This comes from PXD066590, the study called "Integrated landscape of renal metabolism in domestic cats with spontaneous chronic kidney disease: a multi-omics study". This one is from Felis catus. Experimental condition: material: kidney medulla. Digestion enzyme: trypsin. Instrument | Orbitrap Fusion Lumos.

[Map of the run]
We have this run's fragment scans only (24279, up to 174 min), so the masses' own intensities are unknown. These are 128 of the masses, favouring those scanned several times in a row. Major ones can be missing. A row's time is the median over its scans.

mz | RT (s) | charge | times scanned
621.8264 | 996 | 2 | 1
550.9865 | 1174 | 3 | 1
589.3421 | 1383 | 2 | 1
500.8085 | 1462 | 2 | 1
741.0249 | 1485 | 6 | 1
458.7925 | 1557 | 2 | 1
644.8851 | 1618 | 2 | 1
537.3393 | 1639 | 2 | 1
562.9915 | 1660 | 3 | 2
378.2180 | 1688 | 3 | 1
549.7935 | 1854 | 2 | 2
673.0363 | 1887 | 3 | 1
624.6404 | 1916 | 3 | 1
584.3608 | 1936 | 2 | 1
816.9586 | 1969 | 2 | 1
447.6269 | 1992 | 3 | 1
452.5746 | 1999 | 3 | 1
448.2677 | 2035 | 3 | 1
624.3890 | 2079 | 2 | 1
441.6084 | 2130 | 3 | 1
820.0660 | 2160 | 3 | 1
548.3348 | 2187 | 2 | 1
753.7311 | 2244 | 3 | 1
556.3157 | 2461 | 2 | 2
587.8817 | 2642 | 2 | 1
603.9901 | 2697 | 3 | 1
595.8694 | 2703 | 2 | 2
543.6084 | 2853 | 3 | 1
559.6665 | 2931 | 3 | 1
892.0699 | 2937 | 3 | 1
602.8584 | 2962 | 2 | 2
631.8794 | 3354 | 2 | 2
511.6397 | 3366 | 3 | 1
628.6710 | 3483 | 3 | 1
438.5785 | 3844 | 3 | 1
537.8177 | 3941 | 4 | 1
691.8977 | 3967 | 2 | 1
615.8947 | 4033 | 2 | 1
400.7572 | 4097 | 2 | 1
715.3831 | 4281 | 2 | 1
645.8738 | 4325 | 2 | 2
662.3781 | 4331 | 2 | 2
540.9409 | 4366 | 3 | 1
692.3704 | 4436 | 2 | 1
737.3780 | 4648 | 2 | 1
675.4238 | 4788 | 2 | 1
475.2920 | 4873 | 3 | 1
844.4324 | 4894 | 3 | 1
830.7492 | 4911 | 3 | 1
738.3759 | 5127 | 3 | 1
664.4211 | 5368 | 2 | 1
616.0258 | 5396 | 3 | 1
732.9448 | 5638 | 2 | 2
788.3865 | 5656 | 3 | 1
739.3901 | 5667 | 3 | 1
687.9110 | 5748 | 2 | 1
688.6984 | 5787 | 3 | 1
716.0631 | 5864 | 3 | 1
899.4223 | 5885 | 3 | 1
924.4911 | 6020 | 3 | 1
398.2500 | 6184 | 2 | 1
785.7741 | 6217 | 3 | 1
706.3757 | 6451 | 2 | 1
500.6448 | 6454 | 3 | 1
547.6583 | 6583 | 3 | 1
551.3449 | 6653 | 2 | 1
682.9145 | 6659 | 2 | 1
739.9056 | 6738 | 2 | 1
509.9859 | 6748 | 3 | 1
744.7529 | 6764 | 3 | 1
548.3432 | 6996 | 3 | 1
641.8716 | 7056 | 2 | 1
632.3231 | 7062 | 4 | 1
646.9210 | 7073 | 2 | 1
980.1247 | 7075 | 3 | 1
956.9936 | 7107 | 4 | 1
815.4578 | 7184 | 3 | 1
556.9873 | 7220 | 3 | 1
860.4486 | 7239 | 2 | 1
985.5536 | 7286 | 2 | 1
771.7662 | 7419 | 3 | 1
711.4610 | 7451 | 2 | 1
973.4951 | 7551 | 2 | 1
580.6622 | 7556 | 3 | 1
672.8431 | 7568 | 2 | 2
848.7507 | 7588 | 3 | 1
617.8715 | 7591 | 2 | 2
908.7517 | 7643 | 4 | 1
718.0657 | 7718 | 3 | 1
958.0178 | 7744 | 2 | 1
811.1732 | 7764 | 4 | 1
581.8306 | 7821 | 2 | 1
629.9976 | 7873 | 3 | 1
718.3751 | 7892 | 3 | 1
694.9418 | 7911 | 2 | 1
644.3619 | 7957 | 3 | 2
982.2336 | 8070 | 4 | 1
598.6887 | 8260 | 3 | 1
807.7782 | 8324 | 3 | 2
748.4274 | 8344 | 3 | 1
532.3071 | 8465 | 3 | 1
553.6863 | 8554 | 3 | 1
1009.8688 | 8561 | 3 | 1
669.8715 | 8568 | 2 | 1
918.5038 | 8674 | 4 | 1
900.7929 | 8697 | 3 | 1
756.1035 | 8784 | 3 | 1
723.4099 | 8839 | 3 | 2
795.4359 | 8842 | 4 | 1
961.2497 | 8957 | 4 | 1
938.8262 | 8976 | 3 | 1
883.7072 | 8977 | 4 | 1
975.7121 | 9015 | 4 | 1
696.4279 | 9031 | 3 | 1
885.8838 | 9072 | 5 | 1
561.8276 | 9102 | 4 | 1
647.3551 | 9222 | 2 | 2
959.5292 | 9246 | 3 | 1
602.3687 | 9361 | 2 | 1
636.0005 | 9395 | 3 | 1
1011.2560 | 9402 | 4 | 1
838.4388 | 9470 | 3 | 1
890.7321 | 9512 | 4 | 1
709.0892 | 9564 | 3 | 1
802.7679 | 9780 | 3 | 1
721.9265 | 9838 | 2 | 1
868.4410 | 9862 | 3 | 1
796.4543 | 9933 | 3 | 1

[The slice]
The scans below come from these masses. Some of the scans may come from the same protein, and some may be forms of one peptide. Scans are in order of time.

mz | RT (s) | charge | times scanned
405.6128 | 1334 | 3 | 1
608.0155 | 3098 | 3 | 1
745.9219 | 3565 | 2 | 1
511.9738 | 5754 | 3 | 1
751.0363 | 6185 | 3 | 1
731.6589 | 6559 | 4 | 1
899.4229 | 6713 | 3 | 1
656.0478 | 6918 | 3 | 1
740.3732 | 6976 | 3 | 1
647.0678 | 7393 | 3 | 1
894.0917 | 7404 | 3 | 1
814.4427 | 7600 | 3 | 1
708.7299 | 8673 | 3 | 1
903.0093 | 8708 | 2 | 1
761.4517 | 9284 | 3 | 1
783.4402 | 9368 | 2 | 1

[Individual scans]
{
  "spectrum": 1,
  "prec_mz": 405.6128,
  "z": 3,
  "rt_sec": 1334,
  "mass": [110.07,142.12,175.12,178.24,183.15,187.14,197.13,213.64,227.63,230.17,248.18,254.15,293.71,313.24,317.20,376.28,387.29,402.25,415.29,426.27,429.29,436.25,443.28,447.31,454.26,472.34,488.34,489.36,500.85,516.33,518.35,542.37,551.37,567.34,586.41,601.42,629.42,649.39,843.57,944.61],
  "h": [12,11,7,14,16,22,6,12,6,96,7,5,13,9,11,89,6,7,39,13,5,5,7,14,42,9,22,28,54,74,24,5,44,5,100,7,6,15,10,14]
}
Marked peaks: a(2)+ (187.14) | b(2)-H2O+ (197.13) | whole tag (230.17) | b(3)-H2O+ (254.15) | y(3)++ (293.71) | y(1)+ (376.28) | internal GK[TMT6plex]-CO (387.29) | internal GK[TMT6plex] (415.29) | y(4)++ (472.34) | y(2)+ (489.36) | y(5)++ (500.85) | internal TGK[TMT6plex] (516.33) | y(6)-H2O++ (542.37) | y(6)++ (551.37) | y(3)+ (586.41) | a(4)+ (601.42) | b(4)+ (629.42)
Top hit: ITGK[TMT6plex]PIK[TMT6plex] 0.99
Source protein: Pigment epithelium-derived factor (SERPINF1, Q95121, Bos taurus), a common contaminant

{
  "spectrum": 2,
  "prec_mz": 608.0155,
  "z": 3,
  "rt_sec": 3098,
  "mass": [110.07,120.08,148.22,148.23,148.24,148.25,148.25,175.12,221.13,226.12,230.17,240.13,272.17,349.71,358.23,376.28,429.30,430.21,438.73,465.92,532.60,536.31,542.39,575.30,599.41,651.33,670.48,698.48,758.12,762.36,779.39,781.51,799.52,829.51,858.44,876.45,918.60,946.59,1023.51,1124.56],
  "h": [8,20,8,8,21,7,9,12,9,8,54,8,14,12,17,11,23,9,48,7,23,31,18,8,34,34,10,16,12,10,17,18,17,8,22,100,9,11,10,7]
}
Marked peaks: Imm-F (120.08) | internal PQ (226.12) | whole tag (230.17) | b(2)+ (429.30) | y(5)-NH3++ (430.21) | y(5)++ (438.73) | y(2)+ (536.31) | b(3)+ (542.39) | b(4)+ (599.41) | y(3)+ (651.33) | a(5)+ (670.48) | b(5)+ (698.48) | y(4)-NH3+ (762.36) | y(4)+ (779.39) | b(6)-H2O+ (781.51) | b(6)+ (799.52) | y(5)+ (876.45) | a(7)+ (918.60) | b(7)+ (946.59) | y(6)+ (1023.51) | y(7)+ (1124.56)
Top hit: K[TMT6plex]AIGVTFPQDK[TMT6plex]C[Carbamidomethyl] 0.99
Source protein: Trans-1,2-dihydrobenzene-1,2-diol dehydrogenase (BAX, A0ABI7Y8B6)

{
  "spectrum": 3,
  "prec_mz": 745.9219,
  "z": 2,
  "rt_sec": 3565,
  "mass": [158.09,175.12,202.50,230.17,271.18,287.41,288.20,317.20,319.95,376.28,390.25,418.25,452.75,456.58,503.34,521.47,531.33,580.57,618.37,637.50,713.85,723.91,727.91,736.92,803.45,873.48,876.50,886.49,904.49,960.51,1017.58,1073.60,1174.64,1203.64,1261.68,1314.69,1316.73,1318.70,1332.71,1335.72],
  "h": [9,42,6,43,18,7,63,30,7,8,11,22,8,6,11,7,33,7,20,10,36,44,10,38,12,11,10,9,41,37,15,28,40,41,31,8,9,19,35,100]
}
Marked peaks: y(1)-NH3+ (158.09) | y(1)+ (175.12) | whole tag (230.17) | y(2)-NH3+ (271.18) | y(2)+ (288.20) | b(1)+ (317.20) | a(2)+ (390.25) | b(2)+ (418.25) | a(3)+ (503.34) | b(3)+ (531.33) | b(4)+ (618.37) | prec-H2O++ (736.92) | b(6)+ (803.45) | y(8)+ (873.48) | a(7)+ (876.50) | b(7)-H2O+ (886.49) | b(7)+ (904.49) | y(9)+ (960.51) | b(8)+ (1017.58) | y(10)+ (1073.60) | y(11)+ (1174.64) | b(10)+ (1203.64) | b(11)+ (1316.73)
Top hit: [TMT6plex]-STLSQGTLGELR 0.99
Source protein: Trans-1,2-dihydrobenzene-1,2-diol dehydrogenase (BAX, A0ABI7Y8B6)

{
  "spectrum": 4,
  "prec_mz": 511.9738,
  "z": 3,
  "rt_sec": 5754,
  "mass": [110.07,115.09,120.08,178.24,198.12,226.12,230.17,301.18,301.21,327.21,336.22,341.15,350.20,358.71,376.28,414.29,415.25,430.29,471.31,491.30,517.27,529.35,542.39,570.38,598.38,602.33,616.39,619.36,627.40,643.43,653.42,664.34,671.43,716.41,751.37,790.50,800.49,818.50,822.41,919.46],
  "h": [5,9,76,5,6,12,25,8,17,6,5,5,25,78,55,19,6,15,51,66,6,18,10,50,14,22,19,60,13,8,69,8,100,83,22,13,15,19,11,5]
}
Marked peaks: Imm-F (120.08) | internal PQ-CO (198.12) | internal PQ (226.12) | whole tag (230.17) | y(3)-H2O++ (301.18) | b(1)+ (301.21) | internal PQD (341.15) | y(4)-NH3++ (350.20) | y(4)++ (358.71) | y(1)+ (376.28) | b(2)+ (414.29) | b(3)+ (471.31) | y(2)+ (491.30) | a(4)+ (542.39) | b(4)+ (570.38) | y(3)-NH3+ (602.33) | y(3)+ (619.36) | a(5)+ (643.43) | b(5)-H2O+ (653.42) | b(5)+ (671.43) | y(4)+ (716.41) | a(6)+ (790.50) | b(6)-H2O+ (800.49) | b(6)+ (818.50)
Top hit: [TMT6plex]-AIGVTFPQDK[TMT6plex] 0.99
Source protein: Trans-1,2-dihydrobenzene-1,2-diol dehydrogenase (BAX, A0ABI7Y8B6)

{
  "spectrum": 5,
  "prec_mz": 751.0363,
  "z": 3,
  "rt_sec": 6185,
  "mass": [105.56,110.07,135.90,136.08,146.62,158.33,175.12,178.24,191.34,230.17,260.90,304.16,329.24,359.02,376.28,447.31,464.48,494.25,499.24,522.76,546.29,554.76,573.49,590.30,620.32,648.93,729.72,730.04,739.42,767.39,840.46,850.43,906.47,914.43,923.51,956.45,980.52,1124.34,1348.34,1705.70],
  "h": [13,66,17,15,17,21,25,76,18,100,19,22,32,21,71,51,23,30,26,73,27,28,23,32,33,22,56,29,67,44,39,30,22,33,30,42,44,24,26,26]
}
Marked peaks: Imm-H (110.07) | Imm-Y (136.08) | whole tag (230.17) | y(1)+ (376.28) | y(2)+ (447.31) | y(6)++ (494.25) | y(7)++ (522.76) | b(7)++ (554.76) | b(3)+ (620.32) | y(4)+ (739.42) | b(4)+ (767.39) | y(5)+ (840.46) | b(5)-CH4SO+ (850.43) | b(5)+ (914.43) | y(6)-CH4SO+ (923.51) | y(7)-CH4SO+ (980.52)
Top hit: [TMT6plex]-EFNFM[Oxidation]HGVGM[Oxidation]TYEAK[TMT6plex] 0.99
Source protein: Trans-1,2-dihydrobenzene-1,2-diol dehydrogenase (BAX, A0ABI7Y8B6)

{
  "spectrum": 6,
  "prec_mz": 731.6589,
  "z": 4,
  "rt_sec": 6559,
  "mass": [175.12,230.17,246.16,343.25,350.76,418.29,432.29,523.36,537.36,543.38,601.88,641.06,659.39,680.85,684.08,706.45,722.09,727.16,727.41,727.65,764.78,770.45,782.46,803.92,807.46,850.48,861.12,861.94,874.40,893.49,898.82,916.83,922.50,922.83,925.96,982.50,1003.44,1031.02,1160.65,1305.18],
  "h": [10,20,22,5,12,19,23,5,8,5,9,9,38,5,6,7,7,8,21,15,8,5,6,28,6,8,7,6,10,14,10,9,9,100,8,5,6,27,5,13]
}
Marked peaks: y(1)+ (175.12) | whole tag (230.17) | y(2)+ (246.16) | b(1)+ (343.25) | b(2)++ (350.76) | b(3)++ (432.29) | b(5)++ (537.36) | b(6)++ (601.88) | b(10)+++ (641.06) | b(7)++ (659.39) | y(9)++ (680.85) | b(11)+++ (684.08) | b(12)+++ (722.09) | prec-H2O++++ (727.16) | prec-NH3++++ (727.41) | prec-NH3++++ isotope (727.65) | b(13)+++ (764.78) | b(9)++ (782.46) | y(11)++ (803.92) | b(14)+++ (807.46) | b(15)+++ (850.48) | y(17)+++ (861.12) | y(7)+ (874.40) | b(16)+++ (893.49) | y(13)++ (925.96) | y(14)++ (982.50) | y(8)+ (1003.44) | y(15)++ (1031.02)
Top hit: [TMT6plex]-LK[TMT6plex]YPLEDFVK[TMT6plex]ENQQEEAR 0.99
Source protein: 4-aminobutyrate aminotransferase, mitochondrial (ABAT, A0ABI7WQ92)

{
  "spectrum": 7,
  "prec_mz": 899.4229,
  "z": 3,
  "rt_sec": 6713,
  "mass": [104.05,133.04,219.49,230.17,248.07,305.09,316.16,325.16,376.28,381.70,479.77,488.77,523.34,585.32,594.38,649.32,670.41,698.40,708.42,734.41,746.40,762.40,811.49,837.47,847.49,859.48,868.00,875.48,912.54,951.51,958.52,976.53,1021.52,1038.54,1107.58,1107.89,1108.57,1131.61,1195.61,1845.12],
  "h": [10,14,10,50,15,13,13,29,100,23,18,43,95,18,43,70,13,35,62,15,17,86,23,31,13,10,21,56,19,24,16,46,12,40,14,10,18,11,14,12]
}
Marked peaks: Imm-M (104.05) | Imm-C(cam) (133.04) | whole tag (230.17) | internal SC[Carbamidomethyl] (248.07) | internal SC[Carbamidomethyl]G (305.09) | y(1)+ (376.28) | y(2)+ (523.34) | b(4)-CH4SO+ (585.32) | y(3)+ (594.38) | b(4)+ (649.32) | b(5)-CH4SO+ (698.40) | y(4)+ (708.42) | a(5)+ (734.41) | b(5)+ (762.40) | b(6)-CH4SO+ (811.49) | y(5)+ (837.47) | a(6)+ (847.49) | b(6)+ (875.48) | b(7)-CH4SO+ (912.54) | y(6)+ (951.51) | b(7)-H2O+ (958.52) | b(7)+ (976.53) | y(7)-NH3+ (1021.52) | y(7)+ (1038.54) | b(8)+ (1107.58) | b(8)+ isotope (1108.57)
Top hit: [TMT6plex]-GM[Oxidation]SQLITMSC[Carbamidomethyl]GSC[Carbamidomethyl]SNENAFK[TMT6plex] 0.99
Source protein: 4-aminobutyrate aminotransferase, mitochondrial (ABAT, A0ABI7WQ92)

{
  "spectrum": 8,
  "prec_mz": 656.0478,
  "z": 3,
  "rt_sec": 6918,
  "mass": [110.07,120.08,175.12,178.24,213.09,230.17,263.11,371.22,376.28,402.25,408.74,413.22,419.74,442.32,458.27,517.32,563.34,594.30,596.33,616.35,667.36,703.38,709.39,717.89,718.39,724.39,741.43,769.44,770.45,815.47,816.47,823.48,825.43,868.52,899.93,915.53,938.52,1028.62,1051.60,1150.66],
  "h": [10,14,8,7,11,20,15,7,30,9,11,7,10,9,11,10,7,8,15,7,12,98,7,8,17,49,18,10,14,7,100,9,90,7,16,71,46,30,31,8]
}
Marked peaks: Imm-H (110.07) | y(1)+ (175.12) | whole tag (230.17) | y(4)+ (402.25) | y(9)++ (413.22) | b(3)+ (517.32) | y(6)+ (596.33) | y(7)+ (667.36) | b(5)+ (703.38) | y(8)+ (724.39) | b(6)+ (816.47) | y(9)+ (825.43) | b(7)+ (915.53) | y(10)+ (938.52) | b(8)+ (1028.62) | y(11)+ (1051.60) | y(12)+ (1150.66)
Top hit: [TMT6plex]-SVTGEIVLITGAGHGIGR 0.99
Source protein: Estradiol 17-beta-dehydrogenase 11 (HSD17B11, A0ABI7YT03)

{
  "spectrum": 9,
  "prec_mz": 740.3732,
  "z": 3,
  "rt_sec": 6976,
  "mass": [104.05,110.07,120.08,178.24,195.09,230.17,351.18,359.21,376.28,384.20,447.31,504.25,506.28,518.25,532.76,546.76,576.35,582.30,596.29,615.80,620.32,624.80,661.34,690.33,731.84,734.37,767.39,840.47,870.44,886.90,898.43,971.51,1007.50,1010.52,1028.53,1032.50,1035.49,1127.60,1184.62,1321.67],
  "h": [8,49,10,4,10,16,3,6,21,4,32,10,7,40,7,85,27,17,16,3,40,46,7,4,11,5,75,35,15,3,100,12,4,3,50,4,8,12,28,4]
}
Compared with scan 5, this peptide measures about 31.99 Da lighter. The peaks in common include scan 5's b(3)+, b(4)+, y(1)+, y(2)+ and y(5)+.
Marked peaks: Imm-M (104.05) | Imm-H (110.07) | Imm-F (120.08) | internal HG (195.09) | whole tag (230.17) | internal HGVG (351.18) | b(1)+ (359.21) | y(1)+ (376.28) | y(2)+ (447.31) | b(2)+ (506.28) | b(6)++ (518.25) | b(7)++ (546.76) | y(3)+ (576.35) | b(8)++ (596.29) | b(9)-H2O++ (615.80) | b(3)+ (620.32) | b(9)++ (624.80) | y(10)++ (661.34) | b(10)++ (690.33) | b(11)-H2O++ (731.84) | prec-H2O+++ (734.37) | b(4)+ (767.39) | y(5)+ (840.47) | a(5)+ (870.44) | b(13)++ (886.90) | b(5)+ (898.43) | y(6)+ (971.51) | a(6)+ (1007.50) | y(7)-H2O+ (1010.52) | y(7)+ (1028.53) | b(6)+ (1035.49) | y(8)+ (1127.60) | y(9)+ (1184.62) | y(10)+ (1321.67)
Top hit: [TMT6plex]-EFNFMHGVGMTYEAK[TMT6plex] 0.99
Source protein: Trans-1,2-dihydrobenzene-1,2-diol dehydrogenase (BAX, A0ABI7Y8B6)

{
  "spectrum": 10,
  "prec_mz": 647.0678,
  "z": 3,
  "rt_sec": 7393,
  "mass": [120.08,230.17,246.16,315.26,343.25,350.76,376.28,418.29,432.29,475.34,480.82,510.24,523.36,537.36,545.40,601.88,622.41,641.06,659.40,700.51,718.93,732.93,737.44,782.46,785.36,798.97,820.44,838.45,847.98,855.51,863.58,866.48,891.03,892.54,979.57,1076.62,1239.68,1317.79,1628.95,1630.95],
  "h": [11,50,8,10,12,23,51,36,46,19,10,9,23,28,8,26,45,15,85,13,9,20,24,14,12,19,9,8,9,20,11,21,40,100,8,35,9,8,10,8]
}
Against scan 6, the neutral mass is about 984.42 Da lighter. The peaks in common include scan 6's b(1)+, b(2)++, b(3)++, b(5)++, b(6)++, b(7)++ and b(9)++.
Marked peaks: Imm-F (120.08) | whole tag (230.17) | a(1)+ (315.26) | b(1)+ (343.25) | b(2)++ (350.76) | y(1)+ (376.28) | b(3)++ (432.29) | y(2)+ (475.34) | b(4)++ (480.82) | b(5)++ (537.36) | b(6)++ (601.88) | y(3)+ (622.41) | prec-H2O+++ (641.06) | b(7)++ (659.40) | b(2)+ (700.51) | b(8)++ (732.93) | y(4)+ (737.44) | b(9)++ (782.46) | y(9)++ (798.97) | b(3)+ (863.58) | y(5)+ (866.48) | y(6)+ (979.57) | y(7)+ (1076.62) | y(8)+ (1239.68) | b(7)+ (1317.79)
Top hit: [TMT6plex]-LK[TMT6plex]YPLEDFVK[TMT6plex] 0.99
Source protein: 4-aminobutyrate aminotransferase, mitochondrial (ABAT, A0ABI7WQ92)

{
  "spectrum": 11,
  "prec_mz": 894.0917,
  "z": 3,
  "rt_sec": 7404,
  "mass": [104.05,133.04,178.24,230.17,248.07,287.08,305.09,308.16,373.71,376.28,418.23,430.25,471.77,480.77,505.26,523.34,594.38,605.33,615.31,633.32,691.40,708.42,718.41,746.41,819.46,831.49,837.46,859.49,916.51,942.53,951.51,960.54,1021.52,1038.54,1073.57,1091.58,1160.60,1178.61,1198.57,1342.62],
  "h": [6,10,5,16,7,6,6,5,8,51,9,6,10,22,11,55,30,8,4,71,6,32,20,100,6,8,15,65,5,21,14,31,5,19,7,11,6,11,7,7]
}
Against scan 7, this peptide measures about 15.99 Da lighter. The peaks in common include scan 7's y(1)+, y(2)+, y(3)+, y(4)+, y(5)+, y(6)+ and y(7)+. Moved by the same mass: that scan's b(4)+ to 633.32, b(5)+ to 746.41, b(6)+ to 859.49, b(7)+ to 960.54, b(8)+ to 1091.58.
Marked peaks: Imm-M (104.05) | Imm-C(cam) (133.04) | whole tag (230.17) | internal SC[Carbamidomethyl] (248.07) | internal SC[Carbamidomethyl]G-H2O (287.08) | internal SC[Carbamidomethyl]G (305.09) | y(1)+ (376.28) | b(2)+ (418.23) | b(3)+ (505.26) | y(2)+ (523.34) | y(3)+ (594.38) | a(4)+ (605.33) | b(4)-H2O+ (615.31) | b(4)+ (633.32) | y(4)-NH3+ (691.40) | y(4)+ (708.42) | a(5)+ (718.41) | b(5)+ (746.41) | y(5)-H2O+ (819.46) | a(6)+ (831.49) | y(5)+ (837.46) | b(6)+ (859.49) | b(7)-H2O+ (942.53) | y(6)+ (951.51) | b(7)+ (960.54) | y(7)-NH3+ (1021.52) | y(7)+ (1038.54) | b(8)-H2O+ (1073.57) | b(8)+ (1091.58) | b(9)-H2O+ (1160.60) | b(9)+ (1178.61) | y(8)+ (1198.57) | y(10)+ (1342.62)
Top hit: [TMT6plex]-GMSQLITMSC[Carbamidomethyl]GSC[Carbamidomethyl]SNENAFK[TMT6plex] 0.99
Source protein: 4-aminobutyrate aminotransferase, mitochondrial (ABAT, A0ABI7WQ92)

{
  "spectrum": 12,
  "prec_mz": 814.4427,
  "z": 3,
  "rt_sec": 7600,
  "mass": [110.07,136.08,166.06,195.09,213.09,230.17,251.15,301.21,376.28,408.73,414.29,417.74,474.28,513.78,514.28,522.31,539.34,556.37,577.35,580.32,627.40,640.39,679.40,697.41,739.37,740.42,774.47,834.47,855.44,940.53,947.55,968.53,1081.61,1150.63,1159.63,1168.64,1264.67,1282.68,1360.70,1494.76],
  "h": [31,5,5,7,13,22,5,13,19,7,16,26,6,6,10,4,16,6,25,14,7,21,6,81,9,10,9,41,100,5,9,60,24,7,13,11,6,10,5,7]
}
Marked peaks: Imm-H (110.07) | Imm-Y (136.08) | internal HG (195.09) | internal PD (213.09) | whole tag (230.17) | internal IH (251.15) | b(1)+ (301.21) | y(1)+ (376.28) | y(5)-H2O++ (408.73) | b(2)+ (414.29) | y(5)++ (417.74) | y(6)++ (474.28) | y(2)-NH3+ (522.31) | y(2)+ (539.34) | b(3)+ (577.35) | y(8)++ (580.32) | y(3)+ (640.39) | y(4)-H2O+ (679.40) | y(4)+ (697.41) | b(4)+ (740.42) | y(5)+ (834.47) | b(5)+ (855.44) | a(6)+ (940.53) | y(6)+ (947.55) | b(6)+ (968.53) | b(7)+ (1081.61) | b(8)-H2O+ (1150.63) | y(8)+ (1159.63) | b(8)+ (1168.64) | b(9)-H2O+ (1264.67) | b(9)+ (1282.68) | y(10)+ (1360.70) | b(11)+ (1494.76)
Top hit: [TMT6plex]-ALYYDLISNPDIHGTYK[TMT6plex] 0.99
Source protein: Pigment epithelium-derived factor (SERPINF1, Q95121, Bos taurus), a common contaminant

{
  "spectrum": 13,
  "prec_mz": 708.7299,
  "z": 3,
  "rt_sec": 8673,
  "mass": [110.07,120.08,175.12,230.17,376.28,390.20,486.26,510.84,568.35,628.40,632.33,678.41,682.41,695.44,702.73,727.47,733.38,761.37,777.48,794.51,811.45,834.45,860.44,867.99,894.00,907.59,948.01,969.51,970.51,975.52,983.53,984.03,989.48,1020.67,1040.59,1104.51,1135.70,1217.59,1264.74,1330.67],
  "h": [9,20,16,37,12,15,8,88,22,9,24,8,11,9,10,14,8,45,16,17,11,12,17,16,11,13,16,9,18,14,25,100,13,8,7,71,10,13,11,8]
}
Marked peaks: y(1)+ (175.12) | whole tag (230.17) | b(1)+ (390.20) | y(6)++ (510.84) | y(7)++ (568.35) | b(3)+ (632.33) | y(3)-NH3+ (678.41) | y(9)++ (682.41) | y(3)+ (695.44) | prec-H2O+++ (702.73) | a(4)+ (733.38) | b(4)+ (761.37) | y(4)-NH3+ (777.48) | y(4)+ (794.51) | y(11)++ (811.45) | b(5)+ (860.44) | y(12)++ (867.99) | b(11)++ (894.00) | y(5)+ (907.59) | b(6)+ (989.48) | y(6)+ (1020.67) | b(7)+ (1104.51) | y(7)+ (1135.70) | b(8)+ (1217.59) | y(8)+ (1264.74) | b(9)+ (1330.67)
Top hit: [TMT6plex]-C[Carbamidomethyl]LEEVEDLIVK[TMT6plex]YR 0.99
Source protein: 4-aminobutyrate aminotransferase, mitochondrial (ABAT, A0ABI7WQ92)

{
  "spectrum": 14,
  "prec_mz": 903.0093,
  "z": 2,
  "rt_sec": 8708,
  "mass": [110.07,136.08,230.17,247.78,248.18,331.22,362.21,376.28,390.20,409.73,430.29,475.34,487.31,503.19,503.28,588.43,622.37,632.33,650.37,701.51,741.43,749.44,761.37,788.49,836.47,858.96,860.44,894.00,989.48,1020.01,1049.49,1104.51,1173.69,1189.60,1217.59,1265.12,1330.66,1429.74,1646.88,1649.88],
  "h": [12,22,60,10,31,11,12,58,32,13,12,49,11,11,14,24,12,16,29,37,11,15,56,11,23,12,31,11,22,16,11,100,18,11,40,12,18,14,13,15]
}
Relative to scan 13, the neutral mass is about 319.16 Da lighter. Recurring here: scan 13's b(1)+, b(3)+, b(4)+, b(5)+, b(6)+, b(7)+ and b(8)+. Shifted by that mass: scan 13's y(3)+ to 376.28 (y(1)+ here), y(4)+ to 475.34 (y(2)+ here), y(5)+ to 588.43 (y(3)+ here), y(6)+ to 701.51 (y(4)+ here).
Marked peaks: whole tag (230.17) | a(1)+ (362.21) | y(1)+ (376.28) | b(1)+ (390.20) | y(2)+ (475.34) | b(2)+ (503.28) | y(3)+ (588.43) | b(3)+ (632.33) | y(4)+ (701.51) | b(4)+ (761.37) | b(5)+ (860.44) | prec-H2O++ (894.00) | b(6)+ (989.48) | b(7)+ (1104.51) | y(8)+ (1173.69) | a(8)+ (1189.60) | b(8)+ (1217.59) | b(10)+ (1429.74)
Top hit: [TMT6plex]-C[Carbamidomethyl]LEEVEDLIVK[TMT6plex] 0.99
Source protein: 4-aminobutyrate aminotransferase, mitochondrial (ABAT, A0ABI7WQ92)

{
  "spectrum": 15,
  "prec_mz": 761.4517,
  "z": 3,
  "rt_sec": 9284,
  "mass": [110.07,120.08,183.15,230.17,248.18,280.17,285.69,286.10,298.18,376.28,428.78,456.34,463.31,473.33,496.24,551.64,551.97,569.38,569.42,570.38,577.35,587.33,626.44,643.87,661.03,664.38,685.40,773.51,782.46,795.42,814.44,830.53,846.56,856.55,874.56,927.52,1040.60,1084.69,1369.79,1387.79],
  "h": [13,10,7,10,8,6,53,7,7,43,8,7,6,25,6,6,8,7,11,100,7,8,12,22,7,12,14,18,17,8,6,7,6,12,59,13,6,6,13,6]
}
Marked peaks: Imm-F (120.08) | whole tag (230.17) | internal PLS-H2O (280.17) | y(3)++ (285.69) | internal PLS (298.18) | y(1)+ (376.28) | b(2)+ (456.34) | y(2)+ (473.33) | b(3)+ (569.42) | y(3)+ (570.38) | b(4)+ (626.44) | b(5)+ (773.51) | y(5)+ (782.46) | a(6)+ (846.56) | b(6)-H2O+ (856.55) | b(6)+ (874.56) | b(8)+ (1084.69) | b(11)-H2O+ (1369.79) | b(11)+ (1387.79)
Top hit: [TMT6plex]-LLLGFTPLSESIPDPPK[TMT6plex] 0.99
Source protein: Fatty acid hydroxylase domain-containing protein (FAXDC2, A0ABI7X008)

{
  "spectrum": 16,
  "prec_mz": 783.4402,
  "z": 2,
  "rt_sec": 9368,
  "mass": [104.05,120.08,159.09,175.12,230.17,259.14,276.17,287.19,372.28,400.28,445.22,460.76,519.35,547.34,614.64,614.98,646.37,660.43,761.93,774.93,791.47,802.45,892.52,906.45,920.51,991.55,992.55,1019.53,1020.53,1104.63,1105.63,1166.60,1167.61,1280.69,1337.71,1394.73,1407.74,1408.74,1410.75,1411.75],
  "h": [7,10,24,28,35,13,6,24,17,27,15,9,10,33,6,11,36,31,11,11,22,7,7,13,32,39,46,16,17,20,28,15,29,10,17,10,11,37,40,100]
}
Marked peaks: Imm-M (104.05) | Imm-F (120.08) | Imm-W (159.09) | y(1)+ (175.12) | whole tag (230.17) | y(2)-NH3+ (259.14) | y(2)+ (276.17) | b(1)+ (287.19) | a(2)+ (372.28) | b(2)+ (400.28) | y(3)-NH3+ (445.22) | a(3)+ (519.35) | b(3)+ (547.34) | y(5)+ (646.37) | b(4)+ (660.43) | b(5)+ (791.47) | a(6)+ (892.52) | y(7)+ (906.45) | b(6)+ (920.51) | b(7)+ (991.55) | b(7)+ isotope (992.55) | y(8)+ (1019.53) | y(8)+ isotope (1020.53) | b(8)+ (1104.63) | y(9)+ (1166.60)
Top hit: [TMT6plex]-GLFLMEAIWTR 0.99
Source protein: Trans-1,2-dihydrobenzene-1,2-diol dehydrogenase (BAX, A0ABI7Y8B6)

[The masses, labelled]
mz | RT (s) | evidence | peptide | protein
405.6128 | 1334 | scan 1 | ITGK[TMT6plex]PIK[TMT6plex] | SERPINF1 of Bos taurus, a contaminant
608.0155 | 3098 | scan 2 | K[TMT6plex]AIGVTFPQDK[TMT6plex]C[Carbamidomethyl] | BAX
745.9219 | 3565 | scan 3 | [TMT6plex]-STLSQGTLGELR | BAX
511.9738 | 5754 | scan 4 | [TMT6plex]-AIGVTFPQDK[TMT6plex] | BAX
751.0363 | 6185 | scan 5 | [TMT6plex]-EFNFM[Oxidation]HGVGM[Oxidation]TYEAK[TMT6plex] | BAX
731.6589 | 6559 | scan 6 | [TMT6plex]-LK[TMT6plex]YPLEDFVK[TMT6plex]ENQQEEAR | ABAT
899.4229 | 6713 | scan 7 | [TMT6plex]-GM[Oxidation]SQLITMSC[Carbamidomethyl]GSC[Carbamidomethyl]SNENAFK[TMT6plex] | ABAT
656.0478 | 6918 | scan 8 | [TMT6plex]-SVTGEIVLITGAGHGIGR | HSD17B11
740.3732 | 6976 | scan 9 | [TMT6plex]-EFNFMHGVGMTYEAK[TMT6plex] | BAX
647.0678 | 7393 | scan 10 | [TMT6plex]-LK[TMT6plex]YPLEDFVK[TMT6plex] | ABAT
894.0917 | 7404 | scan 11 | [TMT6plex]-GMSQLITMSC[Carbamidomethyl]GSC[Carbamidomethyl]SNENAFK[TMT6plex] | ABAT
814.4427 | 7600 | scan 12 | [TMT6plex]-ALYYDLISNPDIHGTYK[TMT6plex] | SERPINF1 of Bos taurus, a contaminant
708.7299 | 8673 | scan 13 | [TMT6plex]-C[Carbamidomethyl]LEEVEDLIVK[TMT6plex]YR | ABAT
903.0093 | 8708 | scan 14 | [TMT6plex]-C[Carbamidomethyl]LEEVEDLIVK[TMT6plex] | ABAT
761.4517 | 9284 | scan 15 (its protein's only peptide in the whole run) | [TMT6plex]-LLLGFTPLSESIPDPPK[TMT6plex] | FAXDC2 (rests on one peptide)
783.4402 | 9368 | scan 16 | [TMT6plex]-GLFLMEAIWTR | BAX

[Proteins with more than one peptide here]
- Scans 1 and 12: 2 peptides of Pigment epithelium-derived factor (SERPINF1, Q95121, Bos taurus), a common contaminant. These scans cover residues 105-121 and 344-350 of its 416 residues.
- Scans 2, 3, 4, 5, 9 and 16: 5 peptides of Trans-1,2-dihydrobenzene-1,2-diol dehydrogenase (BAX, A0ABI7Y8B6). These scans cover residues 117-127, 137-148, 277-291 and 324-335 of its 335 residues.
- Scans 6, 7, 10, 11, 13 and 14: 5 peptides of 4-aminobutyrate aminotransferase, mitochondrial (ABAT, A0ABI7WQ92). These scans cover residues 154-173 and 251-281 of its 500 residues.